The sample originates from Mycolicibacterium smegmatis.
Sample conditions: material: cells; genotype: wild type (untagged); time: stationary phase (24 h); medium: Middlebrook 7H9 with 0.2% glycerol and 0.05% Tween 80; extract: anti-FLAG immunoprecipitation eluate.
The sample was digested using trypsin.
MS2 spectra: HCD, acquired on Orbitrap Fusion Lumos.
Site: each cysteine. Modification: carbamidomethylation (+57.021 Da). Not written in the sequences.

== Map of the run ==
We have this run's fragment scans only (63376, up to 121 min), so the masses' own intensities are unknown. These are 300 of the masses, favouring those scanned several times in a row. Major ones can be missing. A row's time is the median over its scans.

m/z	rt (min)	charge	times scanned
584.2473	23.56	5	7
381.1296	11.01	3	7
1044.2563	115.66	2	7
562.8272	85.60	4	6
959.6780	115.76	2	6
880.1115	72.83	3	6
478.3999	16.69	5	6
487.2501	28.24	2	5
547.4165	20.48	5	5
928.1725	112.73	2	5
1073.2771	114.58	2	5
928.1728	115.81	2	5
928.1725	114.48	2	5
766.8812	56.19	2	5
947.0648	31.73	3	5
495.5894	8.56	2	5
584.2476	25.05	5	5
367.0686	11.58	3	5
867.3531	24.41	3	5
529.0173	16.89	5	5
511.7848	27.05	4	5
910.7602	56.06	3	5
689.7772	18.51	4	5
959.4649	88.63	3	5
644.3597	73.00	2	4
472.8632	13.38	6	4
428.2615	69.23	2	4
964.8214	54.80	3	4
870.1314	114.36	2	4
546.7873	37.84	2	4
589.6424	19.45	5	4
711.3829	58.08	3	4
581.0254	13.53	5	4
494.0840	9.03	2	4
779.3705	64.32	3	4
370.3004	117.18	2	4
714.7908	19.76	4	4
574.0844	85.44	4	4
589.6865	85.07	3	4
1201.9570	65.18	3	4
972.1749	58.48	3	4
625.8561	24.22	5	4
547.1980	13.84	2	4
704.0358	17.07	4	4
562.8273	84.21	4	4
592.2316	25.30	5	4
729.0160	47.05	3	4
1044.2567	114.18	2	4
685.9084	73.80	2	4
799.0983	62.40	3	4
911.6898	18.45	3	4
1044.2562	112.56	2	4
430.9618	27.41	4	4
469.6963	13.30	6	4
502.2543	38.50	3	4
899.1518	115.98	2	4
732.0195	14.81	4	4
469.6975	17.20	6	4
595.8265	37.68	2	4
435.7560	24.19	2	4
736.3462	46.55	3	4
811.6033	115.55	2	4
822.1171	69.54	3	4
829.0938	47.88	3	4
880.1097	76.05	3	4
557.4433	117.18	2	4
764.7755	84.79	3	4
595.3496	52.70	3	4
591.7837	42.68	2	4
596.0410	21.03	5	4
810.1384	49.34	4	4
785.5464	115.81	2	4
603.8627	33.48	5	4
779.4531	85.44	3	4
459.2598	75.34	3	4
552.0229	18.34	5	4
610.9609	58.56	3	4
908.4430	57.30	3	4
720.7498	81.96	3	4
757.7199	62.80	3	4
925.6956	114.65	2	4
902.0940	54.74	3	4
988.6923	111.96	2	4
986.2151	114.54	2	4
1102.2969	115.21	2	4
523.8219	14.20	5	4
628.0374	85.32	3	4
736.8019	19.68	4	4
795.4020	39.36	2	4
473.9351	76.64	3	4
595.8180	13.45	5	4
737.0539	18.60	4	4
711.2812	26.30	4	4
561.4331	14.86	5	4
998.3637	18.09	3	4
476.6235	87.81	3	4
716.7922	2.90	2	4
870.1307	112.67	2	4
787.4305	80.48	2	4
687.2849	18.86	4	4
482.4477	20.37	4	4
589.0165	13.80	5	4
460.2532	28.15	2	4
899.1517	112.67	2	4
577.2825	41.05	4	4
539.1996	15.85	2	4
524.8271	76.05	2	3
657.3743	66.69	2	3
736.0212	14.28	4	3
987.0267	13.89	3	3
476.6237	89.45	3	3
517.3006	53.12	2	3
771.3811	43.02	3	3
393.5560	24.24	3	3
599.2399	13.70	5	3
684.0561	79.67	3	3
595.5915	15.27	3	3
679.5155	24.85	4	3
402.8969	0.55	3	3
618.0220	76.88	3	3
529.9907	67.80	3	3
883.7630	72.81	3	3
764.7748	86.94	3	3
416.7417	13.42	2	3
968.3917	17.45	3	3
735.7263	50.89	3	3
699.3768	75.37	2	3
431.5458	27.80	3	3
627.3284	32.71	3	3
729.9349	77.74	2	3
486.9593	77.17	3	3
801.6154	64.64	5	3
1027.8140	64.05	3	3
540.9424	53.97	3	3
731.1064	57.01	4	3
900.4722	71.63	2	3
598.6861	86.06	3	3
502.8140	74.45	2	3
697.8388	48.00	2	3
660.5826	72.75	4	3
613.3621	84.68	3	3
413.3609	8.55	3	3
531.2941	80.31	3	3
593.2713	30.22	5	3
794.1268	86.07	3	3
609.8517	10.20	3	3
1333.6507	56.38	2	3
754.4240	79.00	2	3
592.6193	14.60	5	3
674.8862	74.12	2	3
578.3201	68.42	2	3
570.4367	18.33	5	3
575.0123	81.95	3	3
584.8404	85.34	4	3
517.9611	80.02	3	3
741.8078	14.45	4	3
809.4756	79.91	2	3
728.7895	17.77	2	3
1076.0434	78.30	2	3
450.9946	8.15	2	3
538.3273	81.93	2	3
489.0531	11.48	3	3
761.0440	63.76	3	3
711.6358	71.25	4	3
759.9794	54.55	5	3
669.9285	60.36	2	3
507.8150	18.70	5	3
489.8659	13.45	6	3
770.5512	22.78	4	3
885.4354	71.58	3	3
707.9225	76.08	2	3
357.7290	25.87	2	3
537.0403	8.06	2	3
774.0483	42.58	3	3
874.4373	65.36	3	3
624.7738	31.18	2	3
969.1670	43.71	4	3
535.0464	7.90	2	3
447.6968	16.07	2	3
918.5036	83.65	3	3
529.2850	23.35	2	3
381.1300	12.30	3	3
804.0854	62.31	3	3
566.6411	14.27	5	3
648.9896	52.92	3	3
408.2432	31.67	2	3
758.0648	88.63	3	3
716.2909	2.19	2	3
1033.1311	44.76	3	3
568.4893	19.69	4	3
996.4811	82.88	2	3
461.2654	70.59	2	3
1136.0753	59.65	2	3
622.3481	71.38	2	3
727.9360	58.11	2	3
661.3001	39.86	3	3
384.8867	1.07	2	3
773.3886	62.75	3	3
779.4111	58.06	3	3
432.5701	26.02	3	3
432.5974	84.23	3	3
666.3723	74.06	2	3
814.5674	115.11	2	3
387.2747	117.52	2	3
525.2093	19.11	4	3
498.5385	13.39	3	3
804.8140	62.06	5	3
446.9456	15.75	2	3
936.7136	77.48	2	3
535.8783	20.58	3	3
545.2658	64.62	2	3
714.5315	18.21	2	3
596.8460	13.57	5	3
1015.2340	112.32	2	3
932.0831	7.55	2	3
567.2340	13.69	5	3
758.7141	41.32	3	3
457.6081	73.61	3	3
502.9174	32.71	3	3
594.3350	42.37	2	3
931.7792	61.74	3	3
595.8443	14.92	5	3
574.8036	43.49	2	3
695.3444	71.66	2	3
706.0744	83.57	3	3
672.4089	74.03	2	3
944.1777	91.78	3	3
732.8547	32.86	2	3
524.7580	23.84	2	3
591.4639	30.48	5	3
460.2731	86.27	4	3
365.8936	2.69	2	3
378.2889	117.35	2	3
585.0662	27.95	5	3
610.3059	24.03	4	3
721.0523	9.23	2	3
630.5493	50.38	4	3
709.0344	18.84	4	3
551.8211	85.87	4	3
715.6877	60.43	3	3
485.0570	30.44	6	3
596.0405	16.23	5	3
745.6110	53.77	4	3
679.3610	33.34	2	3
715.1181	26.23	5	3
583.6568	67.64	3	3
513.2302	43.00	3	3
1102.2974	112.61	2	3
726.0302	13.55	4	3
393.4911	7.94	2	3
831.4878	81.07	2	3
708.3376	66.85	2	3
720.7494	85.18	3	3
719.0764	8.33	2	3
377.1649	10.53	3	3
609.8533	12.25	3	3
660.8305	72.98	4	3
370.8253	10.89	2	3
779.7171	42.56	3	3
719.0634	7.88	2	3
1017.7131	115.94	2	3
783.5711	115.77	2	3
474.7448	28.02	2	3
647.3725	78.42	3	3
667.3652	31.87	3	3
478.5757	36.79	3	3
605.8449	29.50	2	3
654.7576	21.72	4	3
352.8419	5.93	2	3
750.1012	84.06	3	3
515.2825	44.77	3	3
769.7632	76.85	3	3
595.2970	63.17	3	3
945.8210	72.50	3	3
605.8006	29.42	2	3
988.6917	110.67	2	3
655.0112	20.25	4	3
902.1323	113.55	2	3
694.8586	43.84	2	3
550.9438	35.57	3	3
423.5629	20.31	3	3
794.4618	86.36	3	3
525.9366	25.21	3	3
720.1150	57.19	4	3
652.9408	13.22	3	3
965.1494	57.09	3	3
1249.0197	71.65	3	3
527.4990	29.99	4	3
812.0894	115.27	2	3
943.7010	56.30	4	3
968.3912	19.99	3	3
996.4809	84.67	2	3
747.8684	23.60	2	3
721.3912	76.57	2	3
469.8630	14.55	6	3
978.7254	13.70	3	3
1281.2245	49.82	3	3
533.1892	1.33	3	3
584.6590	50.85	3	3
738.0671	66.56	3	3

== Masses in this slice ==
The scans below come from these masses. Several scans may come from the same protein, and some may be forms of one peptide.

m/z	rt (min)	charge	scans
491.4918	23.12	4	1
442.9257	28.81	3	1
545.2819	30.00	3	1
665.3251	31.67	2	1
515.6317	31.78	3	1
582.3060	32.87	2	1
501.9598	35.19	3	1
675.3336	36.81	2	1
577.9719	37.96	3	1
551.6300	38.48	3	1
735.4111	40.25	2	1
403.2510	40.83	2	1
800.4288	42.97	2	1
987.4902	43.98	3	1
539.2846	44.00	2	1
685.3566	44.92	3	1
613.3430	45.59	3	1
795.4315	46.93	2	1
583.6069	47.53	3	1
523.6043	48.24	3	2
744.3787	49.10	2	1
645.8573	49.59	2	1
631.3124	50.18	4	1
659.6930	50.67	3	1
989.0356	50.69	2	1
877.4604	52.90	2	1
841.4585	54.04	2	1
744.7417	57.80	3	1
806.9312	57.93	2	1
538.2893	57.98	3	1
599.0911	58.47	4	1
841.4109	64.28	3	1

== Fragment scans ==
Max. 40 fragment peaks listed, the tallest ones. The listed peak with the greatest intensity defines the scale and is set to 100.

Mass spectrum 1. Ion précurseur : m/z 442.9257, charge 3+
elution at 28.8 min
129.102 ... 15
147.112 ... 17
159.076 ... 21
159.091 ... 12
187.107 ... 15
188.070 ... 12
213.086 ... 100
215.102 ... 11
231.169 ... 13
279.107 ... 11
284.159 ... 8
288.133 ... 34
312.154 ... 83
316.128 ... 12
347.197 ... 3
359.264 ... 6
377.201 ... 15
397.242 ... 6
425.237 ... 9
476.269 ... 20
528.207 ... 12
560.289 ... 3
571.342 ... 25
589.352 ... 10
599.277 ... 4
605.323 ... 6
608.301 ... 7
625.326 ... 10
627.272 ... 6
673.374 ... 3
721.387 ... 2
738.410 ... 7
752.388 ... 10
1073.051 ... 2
Proposed peptide: DVKPANILVTEK (0.99)
From: non-specific serine/threonine protein kinase (MSMEI_5361, I7G7W9)
Fragment annotation: 571.34 [y5-H2O] | 476.27 [y4] | 147.11 [y1] | 377.20 [y3] | 187.11 [a2] | 129.10 [y1-H2O] | 215.10 [b2] | 589.35 [y5] | 625.33 [b6] | 608.30 [b6-NH3] | 738.41 [b7] | 721.39 [b7-NH3]

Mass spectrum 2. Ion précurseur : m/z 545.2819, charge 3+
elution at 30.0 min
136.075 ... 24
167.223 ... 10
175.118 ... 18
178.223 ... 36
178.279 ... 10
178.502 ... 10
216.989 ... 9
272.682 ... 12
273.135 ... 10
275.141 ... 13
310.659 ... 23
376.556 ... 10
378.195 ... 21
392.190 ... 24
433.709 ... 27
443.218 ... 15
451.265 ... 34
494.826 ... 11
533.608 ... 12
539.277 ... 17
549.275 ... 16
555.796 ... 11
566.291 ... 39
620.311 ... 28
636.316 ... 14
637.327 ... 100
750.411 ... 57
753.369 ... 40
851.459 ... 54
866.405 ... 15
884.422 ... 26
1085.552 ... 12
Proposed peptide: KPGEHAYTIADYIR (0.99)
From: non-specific serine/threonine protein kinase (MSMEI_5361, I7G7W9)
Fragment annotation: 637.33 [y5] | 750.41 [y6] | 851.46 [y7] | 753.37 [y13²⁺] | 566.29 [y4] | 451.27 [y3] | 620.31 [b6] | 433.71 [b8-H2O²⁺] | 884.42 [b8] | 392.19 [b7²⁺] | 136.08 [immonium Y] | 310.66 [b6²⁺] | 175.12 [y1] | 539.28 [prec-H2O³⁺] | 549.28 [b5] | 866.41 [b8-H2O] | 275.14 [b5²⁺] | 1085.55 [y9]

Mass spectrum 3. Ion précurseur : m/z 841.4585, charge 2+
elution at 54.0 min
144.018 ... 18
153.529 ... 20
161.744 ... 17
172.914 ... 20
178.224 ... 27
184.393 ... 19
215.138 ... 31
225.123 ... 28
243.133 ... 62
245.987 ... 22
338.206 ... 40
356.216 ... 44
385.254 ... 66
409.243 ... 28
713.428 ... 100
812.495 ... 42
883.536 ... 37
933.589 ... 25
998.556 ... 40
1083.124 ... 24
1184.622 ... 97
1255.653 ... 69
Proposed peptide: ELLAAGEDAVGSALPLR (0.99)
From: Rhamnolipids biosynthesis 3-oxoacyl-[acyl-carrier-protein] reductase (MSMEG_0121, A0QNP9)
Fragment annotation: 713.43 [y7] | 1184.62 [y12] | 1255.65 [y13] | 385.25 [y3] | 243.13 [b2] | 356.22 [b3] | 812.50 [y8] | 338.21 [b3-H2O] | 998.56 [y10] | 883.54 [y9] | 215.14 [a2] | 225.12 [b2-H2O] | 409.24 [b4-H2O]

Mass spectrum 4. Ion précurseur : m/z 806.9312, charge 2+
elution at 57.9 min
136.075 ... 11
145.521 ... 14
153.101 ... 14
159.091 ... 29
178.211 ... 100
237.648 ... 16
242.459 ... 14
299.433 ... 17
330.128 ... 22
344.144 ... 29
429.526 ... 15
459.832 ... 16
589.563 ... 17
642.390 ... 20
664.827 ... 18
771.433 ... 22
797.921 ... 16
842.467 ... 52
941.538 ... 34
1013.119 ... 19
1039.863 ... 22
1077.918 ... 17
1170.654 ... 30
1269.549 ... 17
Proposed peptide: EAELSAAVAELSPLGR (0.90)
From: Rhamnolipids biosynthesis 3-oxoacyl-[acyl-carrier-protein] reductase (MSMEG_0121, A0QNP9)
Fragment annotation: 842.47 [y8] | 941.54 [y9] | 330.13 [b3] | 771.43 [y7] | 642.39 [y6] | 797.92 [prec-H2O²⁺]

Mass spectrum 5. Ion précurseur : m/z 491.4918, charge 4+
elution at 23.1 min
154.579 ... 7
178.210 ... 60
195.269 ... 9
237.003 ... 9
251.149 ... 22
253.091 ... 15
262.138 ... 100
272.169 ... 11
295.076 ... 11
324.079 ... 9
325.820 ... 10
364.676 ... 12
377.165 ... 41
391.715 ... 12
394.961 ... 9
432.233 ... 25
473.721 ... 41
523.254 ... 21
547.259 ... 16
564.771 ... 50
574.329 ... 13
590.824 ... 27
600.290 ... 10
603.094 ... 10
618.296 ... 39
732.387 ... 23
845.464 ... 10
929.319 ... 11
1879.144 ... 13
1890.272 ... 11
Proposed peptide: LADHAHTAEVTAQADAWR (0.90)
From: Non-ribosomal peptide synthetase (mps1, Q3L892)
Fragment annotation: 564.77 [b11-H2O²⁺] | 473.72 [b9²⁺] | 618.30 [y5] | 432.23 [y3] | 523.25 [b10²⁺] | 547.26 [y4] | 364.68 [b7-H2O²⁺] | 600.29 [y5-H2O]

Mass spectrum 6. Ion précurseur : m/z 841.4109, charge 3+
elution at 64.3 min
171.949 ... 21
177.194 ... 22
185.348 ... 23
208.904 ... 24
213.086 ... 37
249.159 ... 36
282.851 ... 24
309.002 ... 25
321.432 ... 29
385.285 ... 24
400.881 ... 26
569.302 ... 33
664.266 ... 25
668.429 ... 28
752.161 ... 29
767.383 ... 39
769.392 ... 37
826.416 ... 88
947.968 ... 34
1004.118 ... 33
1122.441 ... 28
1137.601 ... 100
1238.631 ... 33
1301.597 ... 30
Proposed peptide: YLNPDVELDNPDPTIGFNYLGR (0.60)
From: Non-ribosomal peptide synthetase (mps1, Q3L892), if the peptide is right
Fragment annotation: 1137.60 [y10] | 826.42 [y7] | 769.39 [y6] | 249.16 [a2] | 569.30 [y10²⁺]

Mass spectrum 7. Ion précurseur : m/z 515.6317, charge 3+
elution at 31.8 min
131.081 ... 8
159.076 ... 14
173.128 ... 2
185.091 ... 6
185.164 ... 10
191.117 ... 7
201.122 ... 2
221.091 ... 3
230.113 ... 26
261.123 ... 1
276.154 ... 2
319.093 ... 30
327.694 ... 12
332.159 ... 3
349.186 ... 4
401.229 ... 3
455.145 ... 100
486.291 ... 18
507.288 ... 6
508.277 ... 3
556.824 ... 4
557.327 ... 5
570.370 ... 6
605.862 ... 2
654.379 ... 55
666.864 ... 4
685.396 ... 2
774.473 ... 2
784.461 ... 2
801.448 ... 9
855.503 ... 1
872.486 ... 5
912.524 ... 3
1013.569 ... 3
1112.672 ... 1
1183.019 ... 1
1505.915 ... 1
Proposed peptide: LVGYVTGAVDPVKAR (0.90)
From: Non-ribosomal peptide synthetase (mps1, Q3L892)
Fragment annotation: 185.16 [a2] | 570.37 [y5] | 507.29 [y10²⁺] | 666.86 [y13²⁺] | 556.82 [y11²⁺] | 912.52 [y9] | 1013.57 [y10] | 685.40 [y6] | 784.46 [y7] | 855.50 [y8]

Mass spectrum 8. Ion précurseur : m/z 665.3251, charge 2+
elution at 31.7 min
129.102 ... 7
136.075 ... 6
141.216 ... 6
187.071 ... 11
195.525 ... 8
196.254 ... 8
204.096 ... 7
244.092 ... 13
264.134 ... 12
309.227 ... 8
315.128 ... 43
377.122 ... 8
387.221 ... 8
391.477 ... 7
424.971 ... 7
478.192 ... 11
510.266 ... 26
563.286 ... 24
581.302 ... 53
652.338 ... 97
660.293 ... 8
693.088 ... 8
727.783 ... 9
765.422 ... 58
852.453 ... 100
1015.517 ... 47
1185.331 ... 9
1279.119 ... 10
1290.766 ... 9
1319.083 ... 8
Proposed peptide: ADQYSLAATAYR (0.99)
From: non-specific serine/threonine protein kinase (MSMEI_5361, I7G7W9)
Fragment annotation: 852.45 [y8] | 652.34 [y6] | 765.42 [y7] | 581.30 [y5] | 1015.52 [y9] | 315.13 [b3] | 510.27 [y4] | 563.29 [y5-H2O] | 244.09 [int(DQ)] | 187.07 [b2] | 478.19 [b4] | 660.29 [b6-H2O] | 136.08 [immonium Y]

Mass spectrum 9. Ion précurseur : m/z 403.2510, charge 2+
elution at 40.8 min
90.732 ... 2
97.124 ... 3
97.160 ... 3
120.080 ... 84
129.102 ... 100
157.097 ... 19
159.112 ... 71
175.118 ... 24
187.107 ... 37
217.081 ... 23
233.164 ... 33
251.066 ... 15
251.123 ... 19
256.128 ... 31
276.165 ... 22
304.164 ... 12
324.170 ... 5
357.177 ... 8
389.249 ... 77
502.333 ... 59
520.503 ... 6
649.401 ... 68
Proposed peptide: GVFLLTR (0.99)
From: Rhamnolipids biosynthesis 3-oxoacyl-[acyl-carrier-protein] reductase (MSMEG_0121, A0QNP9)
Fragment annotation: 129.10 [a2] | 120.08 [immonium F] | 389.25 [y3] | 649.40 [y5] | 502.33 [y4] | 175.12 [y1] | 276.17 [y2] | 157.10 [b2] | 304.16 [b3]

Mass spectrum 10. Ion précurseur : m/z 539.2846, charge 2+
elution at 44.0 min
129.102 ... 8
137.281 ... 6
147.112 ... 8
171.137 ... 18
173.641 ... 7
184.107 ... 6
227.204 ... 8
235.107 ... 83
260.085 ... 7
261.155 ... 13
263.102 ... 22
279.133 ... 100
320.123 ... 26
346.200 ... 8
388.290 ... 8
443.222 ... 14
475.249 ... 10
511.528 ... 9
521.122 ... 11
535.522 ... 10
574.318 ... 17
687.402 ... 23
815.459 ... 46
Proposed peptide: DFGALVDVNK (0.99)
From: non-specific serine/threonine protein kinase (MSMEI_5361, I7G7W9)
Fragment annotation: 235.11 [a2] | 815.46 [y8] | 320.12 [b3] | 687.40 [y6] | 263.10 [b2] | 574.32 [y5] | 261.16 [y2] | 475.25 [y4] | 129.10 [y1-H2O] | 147.11 [y1]

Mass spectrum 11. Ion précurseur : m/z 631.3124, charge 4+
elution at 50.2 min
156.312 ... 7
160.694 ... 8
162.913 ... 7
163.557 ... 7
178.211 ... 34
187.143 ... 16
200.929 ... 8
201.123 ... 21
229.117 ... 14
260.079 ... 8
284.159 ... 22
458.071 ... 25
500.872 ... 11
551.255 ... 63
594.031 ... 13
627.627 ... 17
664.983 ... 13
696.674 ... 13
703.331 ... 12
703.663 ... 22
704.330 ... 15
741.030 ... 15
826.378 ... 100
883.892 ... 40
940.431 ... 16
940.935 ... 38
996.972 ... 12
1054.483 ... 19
Proposed peptide: LSTIDLLDPQEHDRLDEWGNR (0.90)
From: Non-ribosomal peptide synthetase (mps1, Q3L892)
Fragment annotation: 826.38 [y13²⁺] | 551.26 [y13³⁺] | 883.89 [y14²⁺] | 703.66 [y17³⁺ iso1] | 284.16 [b3-H2O] | 201.12 [b2] | 1054.48 [y17²⁺] | 940.43 [y15²⁺] | 741.03 [y18³⁺] | 229.12 [int(ID)] | 664.98 [y16³⁺] | 996.97 [y16²⁺] | 703.33 [y17³⁺]

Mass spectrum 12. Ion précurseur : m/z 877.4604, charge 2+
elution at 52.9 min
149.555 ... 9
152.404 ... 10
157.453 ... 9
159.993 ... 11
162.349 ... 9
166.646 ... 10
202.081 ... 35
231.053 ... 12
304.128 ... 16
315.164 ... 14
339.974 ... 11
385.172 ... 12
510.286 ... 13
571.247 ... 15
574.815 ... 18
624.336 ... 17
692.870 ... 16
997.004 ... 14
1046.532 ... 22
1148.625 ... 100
Proposed peptide: SNLSGFPSVQLGGSYLK (0.90)
From: non-specific serine/threonine protein kinase (MSMEI_5361, I7G7W9)
Fragment annotation: 1148.63 [y11] | 202.08 [b2] | 574.82 [y11²⁺] | 624.34 [y6] | 315.16 [b3] | 510.29 [y4] | 385.17 [b4-NH3]

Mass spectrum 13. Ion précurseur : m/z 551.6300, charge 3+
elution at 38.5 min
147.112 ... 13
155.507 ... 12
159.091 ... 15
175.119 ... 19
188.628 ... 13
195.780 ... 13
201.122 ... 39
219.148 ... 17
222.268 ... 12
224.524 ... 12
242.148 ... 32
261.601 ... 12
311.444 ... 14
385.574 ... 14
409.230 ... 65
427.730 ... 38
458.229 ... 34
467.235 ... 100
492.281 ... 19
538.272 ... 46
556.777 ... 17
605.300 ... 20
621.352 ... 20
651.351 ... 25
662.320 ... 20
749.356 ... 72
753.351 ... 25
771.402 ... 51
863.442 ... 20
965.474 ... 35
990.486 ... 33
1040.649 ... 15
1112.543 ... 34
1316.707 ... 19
Proposed peptide: LQTVVFGGEALEPHR (0.99)
From: Non-ribosomal peptide synthetase (mps1, Q3L892)
Fragment annotation: 409.23 [y3] | 538.27 [y4] | 965.47 [y9] | 1112.54 [y10] | 242.15 [b2] | 651.35 [y5] | 175.12 [y1] | 556.78 [y10²⁺]

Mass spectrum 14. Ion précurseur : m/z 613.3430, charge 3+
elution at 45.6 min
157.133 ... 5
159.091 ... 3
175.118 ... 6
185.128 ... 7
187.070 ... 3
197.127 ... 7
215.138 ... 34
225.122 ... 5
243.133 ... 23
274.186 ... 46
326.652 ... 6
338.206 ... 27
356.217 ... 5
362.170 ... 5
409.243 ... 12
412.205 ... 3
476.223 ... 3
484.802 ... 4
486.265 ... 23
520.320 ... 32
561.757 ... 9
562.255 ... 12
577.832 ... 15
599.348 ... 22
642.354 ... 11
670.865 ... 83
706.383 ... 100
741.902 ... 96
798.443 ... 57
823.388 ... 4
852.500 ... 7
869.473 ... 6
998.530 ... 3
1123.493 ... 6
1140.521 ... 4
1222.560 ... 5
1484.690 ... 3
Proposed peptide: ELLAAGEDAVGSALPLRR (0.99)
From: Rhamnolipids biosynthesis 3-oxoacyl-[acyl-carrier-protein] reductase (MSMEG_0121, A0QNP9)
Fragment annotation: 706.38 [y14²⁺] | 741.90 [y15²⁺] | 670.87 [y13²⁺] | 798.44 [y16²⁺] | 215.14 [a2] | 520.32 [y10²⁺] | 338.21 [b3-H2O] | 243.13 [b2] | 577.83 [y11²⁺] | 409.24 [b4-H2O] | 642.35 [y12²⁺] | 185.13 [int(LA)] | 852.50 [y8-NH3] | 175.12 [y1] | 225.12 [b2-H2O] | 157.13 [int(LA-CO)] | 356.22 [b3] | 484.80 [y9²⁺] | 187.07 [int(GE)]

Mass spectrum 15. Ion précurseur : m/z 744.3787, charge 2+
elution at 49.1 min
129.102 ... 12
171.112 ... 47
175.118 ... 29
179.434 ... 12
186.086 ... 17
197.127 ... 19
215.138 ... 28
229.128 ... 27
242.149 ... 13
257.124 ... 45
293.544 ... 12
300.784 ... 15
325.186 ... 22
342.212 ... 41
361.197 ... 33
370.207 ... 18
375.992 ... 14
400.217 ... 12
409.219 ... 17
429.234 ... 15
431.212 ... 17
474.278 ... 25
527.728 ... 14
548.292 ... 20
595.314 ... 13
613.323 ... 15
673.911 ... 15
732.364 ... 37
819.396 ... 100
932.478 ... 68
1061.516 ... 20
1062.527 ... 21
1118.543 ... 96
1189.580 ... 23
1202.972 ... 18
Proposed peptide: LGAGAGELSEELWR (0.99)
From: Non-ribosomal peptide synthetase (mps1, Q3L892)
Fragment annotation: 819.40 [y6] | 1118.54 [y9] | 932.48 [y7] | 171.11 [b2] | 257.12 [int(GAGA)] | 342.21 [a5] | 732.36 [y5] | 361.20 [y2] | 175.12 [y1] | 474.28 [y3] | 1189.58 [y10] | 1062.53 [y8 iso1] | 1061.52 [y8] | 370.21 [b5] | 409.22 [b6-H2O] | 186.09 [int(GAG)] | 242.15 [b3]

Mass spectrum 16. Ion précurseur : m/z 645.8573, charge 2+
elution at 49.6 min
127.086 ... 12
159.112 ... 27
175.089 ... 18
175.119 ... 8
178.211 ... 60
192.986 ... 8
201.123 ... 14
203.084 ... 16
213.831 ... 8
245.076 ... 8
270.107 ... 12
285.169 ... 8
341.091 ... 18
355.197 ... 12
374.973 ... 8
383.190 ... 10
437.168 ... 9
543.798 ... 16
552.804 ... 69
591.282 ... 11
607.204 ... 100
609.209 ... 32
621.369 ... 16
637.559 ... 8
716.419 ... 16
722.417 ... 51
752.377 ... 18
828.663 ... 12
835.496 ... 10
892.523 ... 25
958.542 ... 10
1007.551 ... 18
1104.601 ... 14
Proposed peptide: SVPDGLTYGLLR (0.99)
From: Non-ribosomal peptide synthetase (mps1, Q3L892)
Fragment annotation: 552.80 [y10²⁺] | 722.42 [y6] | 159.11 [a2] | 892.52 [y8] | 1007.55 [y9] | 621.37 [y5] | 543.80 [y10-H2O²⁺] | 1104.60 [y10] | 270.11 [int(PDG)] | 835.50 [y7] | 383.19 [int(PDGL)] | 175.12 [y1]

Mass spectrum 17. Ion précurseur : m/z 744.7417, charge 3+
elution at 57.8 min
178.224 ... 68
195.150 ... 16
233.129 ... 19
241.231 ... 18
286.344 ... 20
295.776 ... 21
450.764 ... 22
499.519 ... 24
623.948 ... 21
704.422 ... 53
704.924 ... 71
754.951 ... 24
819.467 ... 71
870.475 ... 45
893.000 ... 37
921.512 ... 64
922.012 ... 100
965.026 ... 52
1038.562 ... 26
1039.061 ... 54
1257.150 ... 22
Proposed peptide: GVFSGFETPTLVGTPGLALGRR (0.90)
From: Non-ribosomal peptide synthetase (mps1, Q3L892)
Fragment annotation: 922.01 [y18²⁺ iso1] | 704.92 [y14²⁺ iso1] | 819.47 [y16²⁺] | 921.51 [y18²⁺] | 1039.06 [y20²⁺ iso1] | 704.42 [y14²⁺] | 965.03 [y19²⁺] | 893.00 [y17²⁺] | 1038.56 [y20²⁺] | 754.95 [y15²⁺]

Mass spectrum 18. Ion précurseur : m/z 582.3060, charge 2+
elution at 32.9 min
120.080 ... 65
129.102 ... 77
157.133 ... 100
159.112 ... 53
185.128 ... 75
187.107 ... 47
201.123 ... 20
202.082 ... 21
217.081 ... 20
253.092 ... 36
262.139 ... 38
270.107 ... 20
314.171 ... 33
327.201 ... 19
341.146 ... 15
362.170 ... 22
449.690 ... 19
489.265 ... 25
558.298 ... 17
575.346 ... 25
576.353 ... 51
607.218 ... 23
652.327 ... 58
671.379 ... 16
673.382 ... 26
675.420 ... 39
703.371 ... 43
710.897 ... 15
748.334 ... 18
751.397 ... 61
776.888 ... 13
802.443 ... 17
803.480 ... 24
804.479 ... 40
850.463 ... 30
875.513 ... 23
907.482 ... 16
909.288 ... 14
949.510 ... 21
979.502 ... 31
Proposed peptide: DVFVEQTVAR (0.65)
From: Non-ribosomal peptide synthetase (mps1, Q3L892), if the peptide is right
Fragment annotation: 120.08 [immonium F] | 187.11 [a2] | 703.37 [y6] | 362.17 [b3] | 949.51 [y8] | 802.44 [y7]
Another precursor seems to contribute: AIEVVYGADVK, 2+, precursor 582.32. Ions: 185.13 [b2] | 314.17 [b3] | 489.27 [y5] | 652.33 [y6] | 751.40 [y7] | 850.46 [y8]

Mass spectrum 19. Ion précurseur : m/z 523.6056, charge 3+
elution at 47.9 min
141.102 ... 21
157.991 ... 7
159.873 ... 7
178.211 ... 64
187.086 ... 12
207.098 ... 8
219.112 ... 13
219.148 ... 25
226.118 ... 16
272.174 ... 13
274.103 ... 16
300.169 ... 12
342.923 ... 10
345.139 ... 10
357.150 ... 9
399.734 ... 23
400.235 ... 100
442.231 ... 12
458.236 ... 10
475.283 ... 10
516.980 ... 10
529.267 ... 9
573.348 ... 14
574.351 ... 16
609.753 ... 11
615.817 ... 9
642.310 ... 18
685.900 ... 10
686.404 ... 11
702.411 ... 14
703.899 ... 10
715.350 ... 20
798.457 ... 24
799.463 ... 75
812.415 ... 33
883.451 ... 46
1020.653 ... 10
Proposed peptide: LWSDALAGICAHVR (0.90)
From: Non-ribosomal peptide synthetase (mps1, Q3L892)
Fragment annotation: 883.45 [y8] | 812.42 [y7] | 642.31 [y5] | 272.17 [a2] | 300.17 [b2] | 442.23 [y8²⁺]

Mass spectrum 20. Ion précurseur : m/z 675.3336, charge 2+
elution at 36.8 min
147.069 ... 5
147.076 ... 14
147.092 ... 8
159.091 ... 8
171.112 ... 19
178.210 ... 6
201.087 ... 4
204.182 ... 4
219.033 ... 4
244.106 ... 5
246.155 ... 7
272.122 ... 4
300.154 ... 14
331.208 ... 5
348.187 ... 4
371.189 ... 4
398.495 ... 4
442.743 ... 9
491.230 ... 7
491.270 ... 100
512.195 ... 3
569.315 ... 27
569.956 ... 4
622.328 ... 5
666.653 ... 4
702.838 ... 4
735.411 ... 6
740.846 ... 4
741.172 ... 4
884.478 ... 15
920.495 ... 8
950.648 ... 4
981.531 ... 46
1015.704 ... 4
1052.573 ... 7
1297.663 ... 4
Proposed peptide: WGADGQLQYVGR (0.90)
From: Non-ribosomal peptide synthetase (mps1, Q3L892)
Fragment annotation: 159.09 [immonium W] | 920.50 [y8] | 735.41 [y6] | 622.33 [y5] | 331.21 [y3] | 244.11 [b2]

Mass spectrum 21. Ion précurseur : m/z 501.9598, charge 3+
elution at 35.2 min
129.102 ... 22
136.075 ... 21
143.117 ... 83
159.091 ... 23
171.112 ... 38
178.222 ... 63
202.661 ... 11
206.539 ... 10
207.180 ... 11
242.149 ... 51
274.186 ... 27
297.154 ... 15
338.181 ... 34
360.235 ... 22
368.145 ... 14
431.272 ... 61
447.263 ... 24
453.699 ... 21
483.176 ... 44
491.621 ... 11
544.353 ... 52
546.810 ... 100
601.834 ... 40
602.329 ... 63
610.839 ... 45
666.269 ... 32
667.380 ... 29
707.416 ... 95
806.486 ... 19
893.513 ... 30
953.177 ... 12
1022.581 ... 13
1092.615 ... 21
Proposed peptide: GLLQAGASVYIAGRK (0.99)
From: Rhamnolipids biosynthesis 3-oxoacyl-[acyl-carrier-protein] reductase (MSMEG_0121, A0QNP9)
Fragment annotation: 546.81 [y11²⁺] | 707.42 [y6] | 143.12 [a2] | 602.33 [y12-NH3²⁺] | 431.27 [y4] | 544.35 [y5] | 242.15 [int(LQ)] | 610.84 [y12²⁺] | 601.83 [y12-H2O²⁺] | 171.11 [b2] | 893.51 [y8] | 667.38 [y13²⁺] | 447.26 [y8²⁺] | 129.10 [y1-H2O] | 360.24 [y3] | 1092.62 [y11] | 136.08 [immonium Y] | 806.49 [y7]

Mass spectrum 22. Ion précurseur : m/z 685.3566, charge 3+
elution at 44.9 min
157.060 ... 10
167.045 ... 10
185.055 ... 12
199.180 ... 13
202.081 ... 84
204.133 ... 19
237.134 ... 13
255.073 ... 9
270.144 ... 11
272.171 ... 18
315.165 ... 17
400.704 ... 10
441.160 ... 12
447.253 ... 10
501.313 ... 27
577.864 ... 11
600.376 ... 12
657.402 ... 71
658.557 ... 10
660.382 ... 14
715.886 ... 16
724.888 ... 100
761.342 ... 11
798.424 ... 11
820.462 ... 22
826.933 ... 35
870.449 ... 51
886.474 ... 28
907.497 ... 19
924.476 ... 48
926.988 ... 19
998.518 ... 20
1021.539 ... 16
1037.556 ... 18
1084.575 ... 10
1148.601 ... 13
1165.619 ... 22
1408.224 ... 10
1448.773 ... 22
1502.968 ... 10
Relative to scan 12, the neutral mass is about 300.14 Da heavier. The peaks in common include scan 12's b2 and b3. Shifted by that mass, divided by the ion's charge: that scan's y6 to 924.48 (y9 here), y11 to 1448.77 (y14 here), y11²⁺ to 724.89 (y14²⁺ here).
Proposed peptide: SNLSGFPSVQLGGSYLKDGK (0.99)
From: non-specific serine/threonine protein kinase (MSMEI_5361, I7G7W9)
Fragment annotation: 724.89 [y14²⁺] | 202.08 [b2] | 870.45 [y17²⁺] | 924.48 [y9] | 826.93 [y16²⁺] | 1165.62 [y11] | 1448.77 [y14] | 204.13 [y2] | 926.99 [y18²⁺] | 1037.56 [y10] | 315.17 [b3] | 715.89 [y14-H2O²⁺] | 1148.60 [y11-NH3] | 185.06 [b2-NH3] | 798.42 [y15²⁺] | 447.25 [y4]
Another precursor seems to contribute: LLYRNPEFNSYGVLNVR, 3+, precursor 685.36. Ions: 501.31 [y4] | 657.40 [y6] | 660.38 [b5] | 820.46 [y7] | 886.47 [b7] | 907.50 [y8] | 1021.54 [y9]

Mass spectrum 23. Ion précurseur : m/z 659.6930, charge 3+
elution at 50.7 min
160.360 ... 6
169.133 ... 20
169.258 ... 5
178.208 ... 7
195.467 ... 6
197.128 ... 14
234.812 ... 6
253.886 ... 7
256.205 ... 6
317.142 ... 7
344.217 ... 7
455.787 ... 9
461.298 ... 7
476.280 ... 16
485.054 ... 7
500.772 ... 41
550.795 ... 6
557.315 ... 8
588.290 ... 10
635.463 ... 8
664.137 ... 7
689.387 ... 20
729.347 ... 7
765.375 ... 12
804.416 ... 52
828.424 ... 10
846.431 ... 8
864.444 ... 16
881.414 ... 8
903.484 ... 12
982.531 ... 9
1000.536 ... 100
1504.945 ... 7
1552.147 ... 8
Proposed peptide: ASTYITGAVIPVDGGVSTIR (0.90)
From: Rhamnolipids biosynthesis 3-oxoacyl-[acyl-carrier-protein] reductase (MSMEG_0121, A0QNP9)
Fragment annotation: 1000.54 [y10] | 804.42 [y8] | 500.77 [y10²⁺] | 169.13 [int(PV-CO)] | 689.39 [y7] | 476.28 [y4] | 864.44 [b9] | 197.13 [int(PV)] | 765.38 [b8] | 903.48 [y9] | 982.53 [y10-H2O] | 846.43 [b9-H2O] | 557.32 [y11²⁺]

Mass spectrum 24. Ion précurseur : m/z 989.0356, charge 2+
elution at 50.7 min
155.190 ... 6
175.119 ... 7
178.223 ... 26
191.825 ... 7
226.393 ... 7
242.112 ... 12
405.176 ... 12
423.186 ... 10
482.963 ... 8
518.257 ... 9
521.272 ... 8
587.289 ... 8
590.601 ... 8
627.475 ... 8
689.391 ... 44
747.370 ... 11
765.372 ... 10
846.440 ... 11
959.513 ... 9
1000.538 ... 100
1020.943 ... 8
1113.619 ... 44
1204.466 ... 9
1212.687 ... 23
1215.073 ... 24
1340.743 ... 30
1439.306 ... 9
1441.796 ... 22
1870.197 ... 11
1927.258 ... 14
Same neutral mass as scan 23, at another charge and at about the same time. Recurring here: that scan's b8, y7 and y10.
Proposed peptide: ASTYITGAVIPVDGGVSTIR (0.90)
From: Rhamnolipids biosynthesis 3-oxoacyl-[acyl-carrier-protein] reductase (MSMEG_0121, A0QNP9)
Fragment annotation: 1000.54 [y10] | 689.39 [y7] | 1113.62 [y11] | 1340.74 [y14] | 1212.69 [y12] | 1441.80 [y15] | 405.18 [b4-H2O] | 242.11 [b3-H2O] | 747.37 [b8-H2O] | 846.44 [b9-H2O] | 423.19 [b4] | 765.37 [b8] | 959.51 [b10-H2O] | 518.26 [b5-H2O] | 175.12 [y1]

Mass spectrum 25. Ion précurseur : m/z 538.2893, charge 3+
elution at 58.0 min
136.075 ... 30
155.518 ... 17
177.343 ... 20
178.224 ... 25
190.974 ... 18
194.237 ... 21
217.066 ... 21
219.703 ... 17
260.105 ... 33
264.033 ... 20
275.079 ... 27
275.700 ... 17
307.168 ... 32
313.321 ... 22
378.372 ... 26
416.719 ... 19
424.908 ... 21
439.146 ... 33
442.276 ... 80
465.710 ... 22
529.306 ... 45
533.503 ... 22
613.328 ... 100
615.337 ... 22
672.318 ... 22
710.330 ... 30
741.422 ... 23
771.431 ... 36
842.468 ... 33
Proposed peptide: EAELSAAVAELSPLGR (0.90)
From: Rhamnolipids biosynthesis 3-oxoacyl-[acyl-carrier-protein] reductase (MSMEG_0121, A0QNP9)
Fragment annotation: 442.28 [y4] | 529.31 [y5] | 771.43 [y7] | 842.47 [y8] | 672.32 [b7]

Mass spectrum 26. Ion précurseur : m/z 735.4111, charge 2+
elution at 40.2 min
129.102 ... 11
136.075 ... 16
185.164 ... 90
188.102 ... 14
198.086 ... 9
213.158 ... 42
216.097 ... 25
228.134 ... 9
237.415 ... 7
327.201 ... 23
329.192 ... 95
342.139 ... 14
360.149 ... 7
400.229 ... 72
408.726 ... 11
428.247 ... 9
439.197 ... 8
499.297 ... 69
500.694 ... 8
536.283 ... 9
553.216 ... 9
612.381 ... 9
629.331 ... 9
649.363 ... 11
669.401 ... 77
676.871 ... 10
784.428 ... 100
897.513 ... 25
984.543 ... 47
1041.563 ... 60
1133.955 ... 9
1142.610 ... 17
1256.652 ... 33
Proposed peptide: VINTGSIDGIVAPGR with an M+1 precursor (0.99)
From: Rhamnolipids biosynthesis 3-oxoacyl-[acyl-carrier-protein] reductase (MSMEG_0121, A0QNP9)
Fragment annotation: 784.43 [y8] | 329.19 [y3] | 185.16 [a2] | 669.40 [y7] | 400.23 [y4] | 499.30 [y5] | 1041.56 [y11] | 984.54 [y10] | 213.16 [b2] | 1256.65 [y13] | 897.51 [y9] | 216.10 [int(NT)] | 327.20 [b3] | 1142.61 [y12] | 188.10 [int(NT-CO)] | 228.13 [int(IN)] | 198.09 [int(NT-H2O)] | 612.38 [y6] | 428.25 [b4] | 360.15 [int(NTGS)]

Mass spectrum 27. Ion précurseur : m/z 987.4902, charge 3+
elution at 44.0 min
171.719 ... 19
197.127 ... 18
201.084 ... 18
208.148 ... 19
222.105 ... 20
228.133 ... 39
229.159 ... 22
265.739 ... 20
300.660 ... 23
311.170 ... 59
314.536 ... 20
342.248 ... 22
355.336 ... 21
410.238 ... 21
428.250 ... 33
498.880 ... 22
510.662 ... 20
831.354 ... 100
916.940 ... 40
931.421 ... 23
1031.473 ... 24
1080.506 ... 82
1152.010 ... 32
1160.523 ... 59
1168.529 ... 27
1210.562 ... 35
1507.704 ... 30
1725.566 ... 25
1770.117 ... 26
Proposed peptide: INTVLVCPTEPVEPELHTVPGDENSGR with an M+1 precursor (0.90)
From: CBS domain protein (MSMEG_4495, A0R0S9)
Fragment annotation: 831.35 [y8] | 1080.51 [y20²⁺] | 311.17 [b3-H2O] | 1160.52 [y21²⁺] | 916.94 [y17²⁺] | 228.13 [b2] | 428.25 [b4] | 1152.01 [y21-NH3²⁺] | 1507.70 [y14] | 1168.53 [y11] | 1031.47 [y10] | 410.24 [b4-H2O] | 197.13 [int(PV)]

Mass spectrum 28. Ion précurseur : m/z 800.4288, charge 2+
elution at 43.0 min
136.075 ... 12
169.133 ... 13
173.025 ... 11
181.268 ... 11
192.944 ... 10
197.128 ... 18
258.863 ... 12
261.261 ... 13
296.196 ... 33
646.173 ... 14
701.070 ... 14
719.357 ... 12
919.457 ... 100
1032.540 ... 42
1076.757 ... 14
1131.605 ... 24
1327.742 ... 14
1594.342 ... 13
Proposed peptide: SGQPVVLPTPGTSFGR (0.90)
From: Non-ribosomal peptide synthetase (mps1, Q3L892)
Fragment annotation: 919.46 [y9] | 1032.54 [y10] | 296.20 [int(PVV)] | 1131.61 [y11] | 197.13 [int(PV)] | 1327.74 [y13] | 169.13 [int(PV-CO)]

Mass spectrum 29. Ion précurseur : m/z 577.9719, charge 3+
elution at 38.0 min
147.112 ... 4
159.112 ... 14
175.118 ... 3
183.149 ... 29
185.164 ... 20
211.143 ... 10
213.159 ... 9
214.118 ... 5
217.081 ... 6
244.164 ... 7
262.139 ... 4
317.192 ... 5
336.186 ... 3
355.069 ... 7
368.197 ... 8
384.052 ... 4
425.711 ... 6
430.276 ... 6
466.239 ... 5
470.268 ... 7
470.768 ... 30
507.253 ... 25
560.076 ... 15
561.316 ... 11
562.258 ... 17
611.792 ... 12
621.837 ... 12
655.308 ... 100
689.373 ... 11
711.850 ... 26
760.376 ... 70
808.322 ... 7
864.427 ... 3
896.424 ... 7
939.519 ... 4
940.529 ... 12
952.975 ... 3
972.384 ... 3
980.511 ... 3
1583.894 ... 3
Proposed peptide: VLPISVSADDEFRQR (0.99)
From: non-specific serine/threonine protein kinase (MSMEI_5361, I7G7W9)
Fragment annotation: 655.31 [y11²⁺] | 760.38 [y13²⁺] | 183.15 [int(LP-CO)] | 711.85 [y12²⁺] | 507.25 [y13³⁺] | 185.16 [a2] | 562.26 [y9²⁺] | 611.79 [y10²⁺] | 211.14 [int(LP)] | 213.16 [b2] | 368.20 [y5²⁺] | 425.71 [y6²⁺] | 175.12 [y1]

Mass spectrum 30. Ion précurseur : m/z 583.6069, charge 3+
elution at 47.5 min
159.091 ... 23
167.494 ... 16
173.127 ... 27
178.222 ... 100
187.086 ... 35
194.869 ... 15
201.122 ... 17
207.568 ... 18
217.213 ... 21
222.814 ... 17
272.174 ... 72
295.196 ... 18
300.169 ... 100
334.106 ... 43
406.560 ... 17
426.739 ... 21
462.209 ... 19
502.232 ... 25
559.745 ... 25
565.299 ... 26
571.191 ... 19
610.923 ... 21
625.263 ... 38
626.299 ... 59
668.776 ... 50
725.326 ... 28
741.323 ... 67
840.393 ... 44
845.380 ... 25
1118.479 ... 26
Proposed peptide: LWISMDYVDGHDAAR (0.99)
From: non-specific serine/threonine protein kinase (MSMEI_5361, I7G7W9)
Fragment annotation: 300.17 [b2] | 272.17 [a2] | 741.32 [y7] | 626.30 [y6] | 668.78 [y12²⁺] | 840.39 [y8] | 334.11 [int(SMD)] | 625.26 [y11²⁺] | 725.33 [y13²⁺] | 173.13 [int(IS-CO)] | 1118.48 [y10] | 559.75 [y10²⁺] | 502.23 [y9²⁺] | 159.09 [immonium W] | 201.12 [int(IS)]

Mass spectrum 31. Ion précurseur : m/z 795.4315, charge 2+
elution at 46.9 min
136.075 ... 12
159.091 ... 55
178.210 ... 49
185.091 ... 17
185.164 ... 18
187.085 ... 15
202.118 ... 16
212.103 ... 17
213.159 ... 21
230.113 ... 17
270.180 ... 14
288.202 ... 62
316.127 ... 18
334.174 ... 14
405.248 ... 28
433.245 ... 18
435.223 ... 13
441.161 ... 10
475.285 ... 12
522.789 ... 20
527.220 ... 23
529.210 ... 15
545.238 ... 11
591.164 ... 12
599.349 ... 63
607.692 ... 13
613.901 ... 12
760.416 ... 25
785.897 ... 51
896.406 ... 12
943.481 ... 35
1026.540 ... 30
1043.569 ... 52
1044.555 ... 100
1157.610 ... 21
Proposed peptide: LVGYITGTADPVDIR (0.90)
From: Non-ribosomal peptide synthetase (mps1, Q3L892)
Fragment annotation: 599.35 [y5] | 288.20 [y2] | 943.48 [y9] | 405.25 [a4] | 213.16 [b2] | 1157.61 [y11] | 185.16 [a2] | 433.25 [b4] | 212.10 [int(GTA-H2O)] | 230.11 [int(GTA)] | 334.17 [int(GYI)] | 270.18 [b3] | 435.22 [y8-NH3²⁺] | 136.08 [immonium Y]

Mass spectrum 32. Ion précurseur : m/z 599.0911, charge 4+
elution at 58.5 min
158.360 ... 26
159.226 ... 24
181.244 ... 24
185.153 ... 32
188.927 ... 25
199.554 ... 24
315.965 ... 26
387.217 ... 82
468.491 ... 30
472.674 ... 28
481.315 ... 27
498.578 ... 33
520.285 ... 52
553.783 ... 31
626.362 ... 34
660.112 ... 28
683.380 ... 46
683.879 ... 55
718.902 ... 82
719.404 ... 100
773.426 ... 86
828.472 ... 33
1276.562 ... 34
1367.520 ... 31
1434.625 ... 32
Proposed peptide: HLAGELAPHILVNAIAPGLFPSR (0.60)
From: Rhamnolipids biosynthesis 3-oxoacyl-[acyl-carrier-protein] reductase (MSMEG_0121, A0QNP9), if the peptide is right
Fragment annotation: 719.40 [b14²⁺ iso1] | 773.43 [y7] | 387.22 [y7²⁺] | 718.90 [b14²⁺] | 683.88 [b13²⁺ iso1] | 520.29 [b10²⁺] | 683.38 [b13²⁺] | 626.36 [b12²⁺]

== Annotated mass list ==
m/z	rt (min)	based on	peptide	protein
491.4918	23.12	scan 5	LADHAHTAEVTAQADAWR	mps1
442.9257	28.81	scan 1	DVKPANILVTEK	non-specific serine/threonine protein kinase (I7G7W9)
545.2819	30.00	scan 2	KPGEHAYTIADYIR	non-specific serine/threonine protein kinase (I7G7W9)
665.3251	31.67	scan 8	ADQYSLAATAYR	non-specific serine/threonine protein kinase (I7G7W9)
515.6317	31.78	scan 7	LVGYVTGAVDPVKAR	mps1
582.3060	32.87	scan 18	DVFVEQTVAR (uncertain)	mps1, if the peptide is right
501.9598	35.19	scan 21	GLLQAGASVYIAGRK	Rhamnolipids biosynthesis 3-oxoacyl-[acyl-carrier-protein] reductase (A0QNP9)
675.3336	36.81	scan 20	WGADGQLQYVGR	mps1
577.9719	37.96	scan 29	VLPISVSADDEFRQR	non-specific serine/threonine protein kinase (I7G7W9)
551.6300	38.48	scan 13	LQTVVFGGEALEPHR	mps1
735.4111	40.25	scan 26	VINTGSIDGIVAPGR with an M+1 precursor	Rhamnolipids biosynthesis 3-oxoacyl-[acyl-carrier-protein] reductase (A0QNP9)
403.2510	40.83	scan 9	GVFLLTR	Rhamnolipids biosynthesis 3-oxoacyl-[acyl-carrier-protein] reductase (A0QNP9)
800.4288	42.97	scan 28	SGQPVVLPTPGTSFGR	mps1
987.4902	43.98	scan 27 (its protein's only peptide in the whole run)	INTVLVCPTEPVEPELHTVPGDENSGR with an M+1 precursor	CBS domain protein (A0R0S9) (rests on one peptide)
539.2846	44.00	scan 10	DFGALVDVNK	non-specific serine/threonine protein kinase (I7G7W9)
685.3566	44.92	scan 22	SNLSGFPSVQLGGSYLKDGK	non-specific serine/threonine protein kinase (I7G7W9)
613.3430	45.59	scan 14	ELLAAGEDAVGSALPLRR	Rhamnolipids biosynthesis 3-oxoacyl-[acyl-carrier-protein] reductase (A0QNP9)
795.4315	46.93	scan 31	LVGYITGTADPVDIR	mps1
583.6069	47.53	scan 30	LWISMDYVDGHDAAR	non-specific serine/threonine protein kinase (I7G7W9)
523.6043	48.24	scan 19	LWSDALAGICAHVR	mps1
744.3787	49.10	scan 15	LGAGAGELSEELWR	mps1
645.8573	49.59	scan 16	SVPDGLTYGLLR	mps1
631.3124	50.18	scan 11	LSTIDLLDPQEHDRLDEWGNR	mps1
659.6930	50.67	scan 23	ASTYITGAVIPVDGGVSTIR	Rhamnolipids biosynthesis 3-oxoacyl-[acyl-carrier-protein] reductase (A0QNP9)
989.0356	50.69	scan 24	ASTYITGAVIPVDGGVSTIR	Rhamnolipids biosynthesis 3-oxoacyl-[acyl-carrier-protein] reductase (A0QNP9)
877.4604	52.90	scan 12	SNLSGFPSVQLGGSYLK	non-specific serine/threonine protein kinase (I7G7W9)
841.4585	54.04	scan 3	ELLAAGEDAVGSALPLR	Rhamnolipids biosynthesis 3-oxoacyl-[acyl-carrier-protein] reductase (A0QNP9)
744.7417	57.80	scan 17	GVFSGFETPTLVGTPGLALGRR	mps1
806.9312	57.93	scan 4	EAELSAAVAELSPLGR	Rhamnolipids biosynthesis 3-oxoacyl-[acyl-carrier-protein] reductase (A0QNP9)
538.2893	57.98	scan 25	EAELSAAVAELSPLGR	Rhamnolipids biosynthesis 3-oxoacyl-[acyl-carrier-protein] reductase (A0QNP9)
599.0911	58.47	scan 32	HLAGELAPHILVNAIAPGLFPSR (uncertain)	Rhamnolipids biosynthesis 3-oxoacyl-[acyl-carrier-protein] reductase (A0QNP9), if the peptide is right
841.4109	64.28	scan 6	YLNPDVELDNPDPTIGFNYLGR (uncertain)	mps1, if the peptide is right

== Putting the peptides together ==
- Scans 1, 2, 8, 10, 12, 22, 29 and 30: 8 peptides of non-specific serine/threonine protein kinase (MSMEI_5361, I7G7W9). These scans cover residues 74-88, 117-131, 169-180, 231-242, 475-488, 582-601 and 631-640 of its 650 residues.
- Scans 3, 4, 9, 14, 21, 23, 24, 25 and 26: 7 peptides of Rhamnolipids biosynthesis 3-oxoacyl-[acyl-carrier-protein] reductase (MSMEG_0121, A0QNP9). These scans cover residues 28-58, 119-125, 143-157, 203-220 and 238-257 of its 257 residues. Scan 32 may belong here too.
- Scans 5, 7, 11, 13, 15, 16, 17, 19, 20, 28 and 31: 11 peptides of Non-ribosomal peptide synthetase (mps1, Q3L892). These scans cover residues 886-900, 1199-1216, 1386-1399, 1925-1945, 2215-2229, 2343-2354, 2398-2412, 2690-2705, 2867-2878, 2974-2987 and 3204-3225 of its 3431 residues. Scans 6 and 18 may belong here too.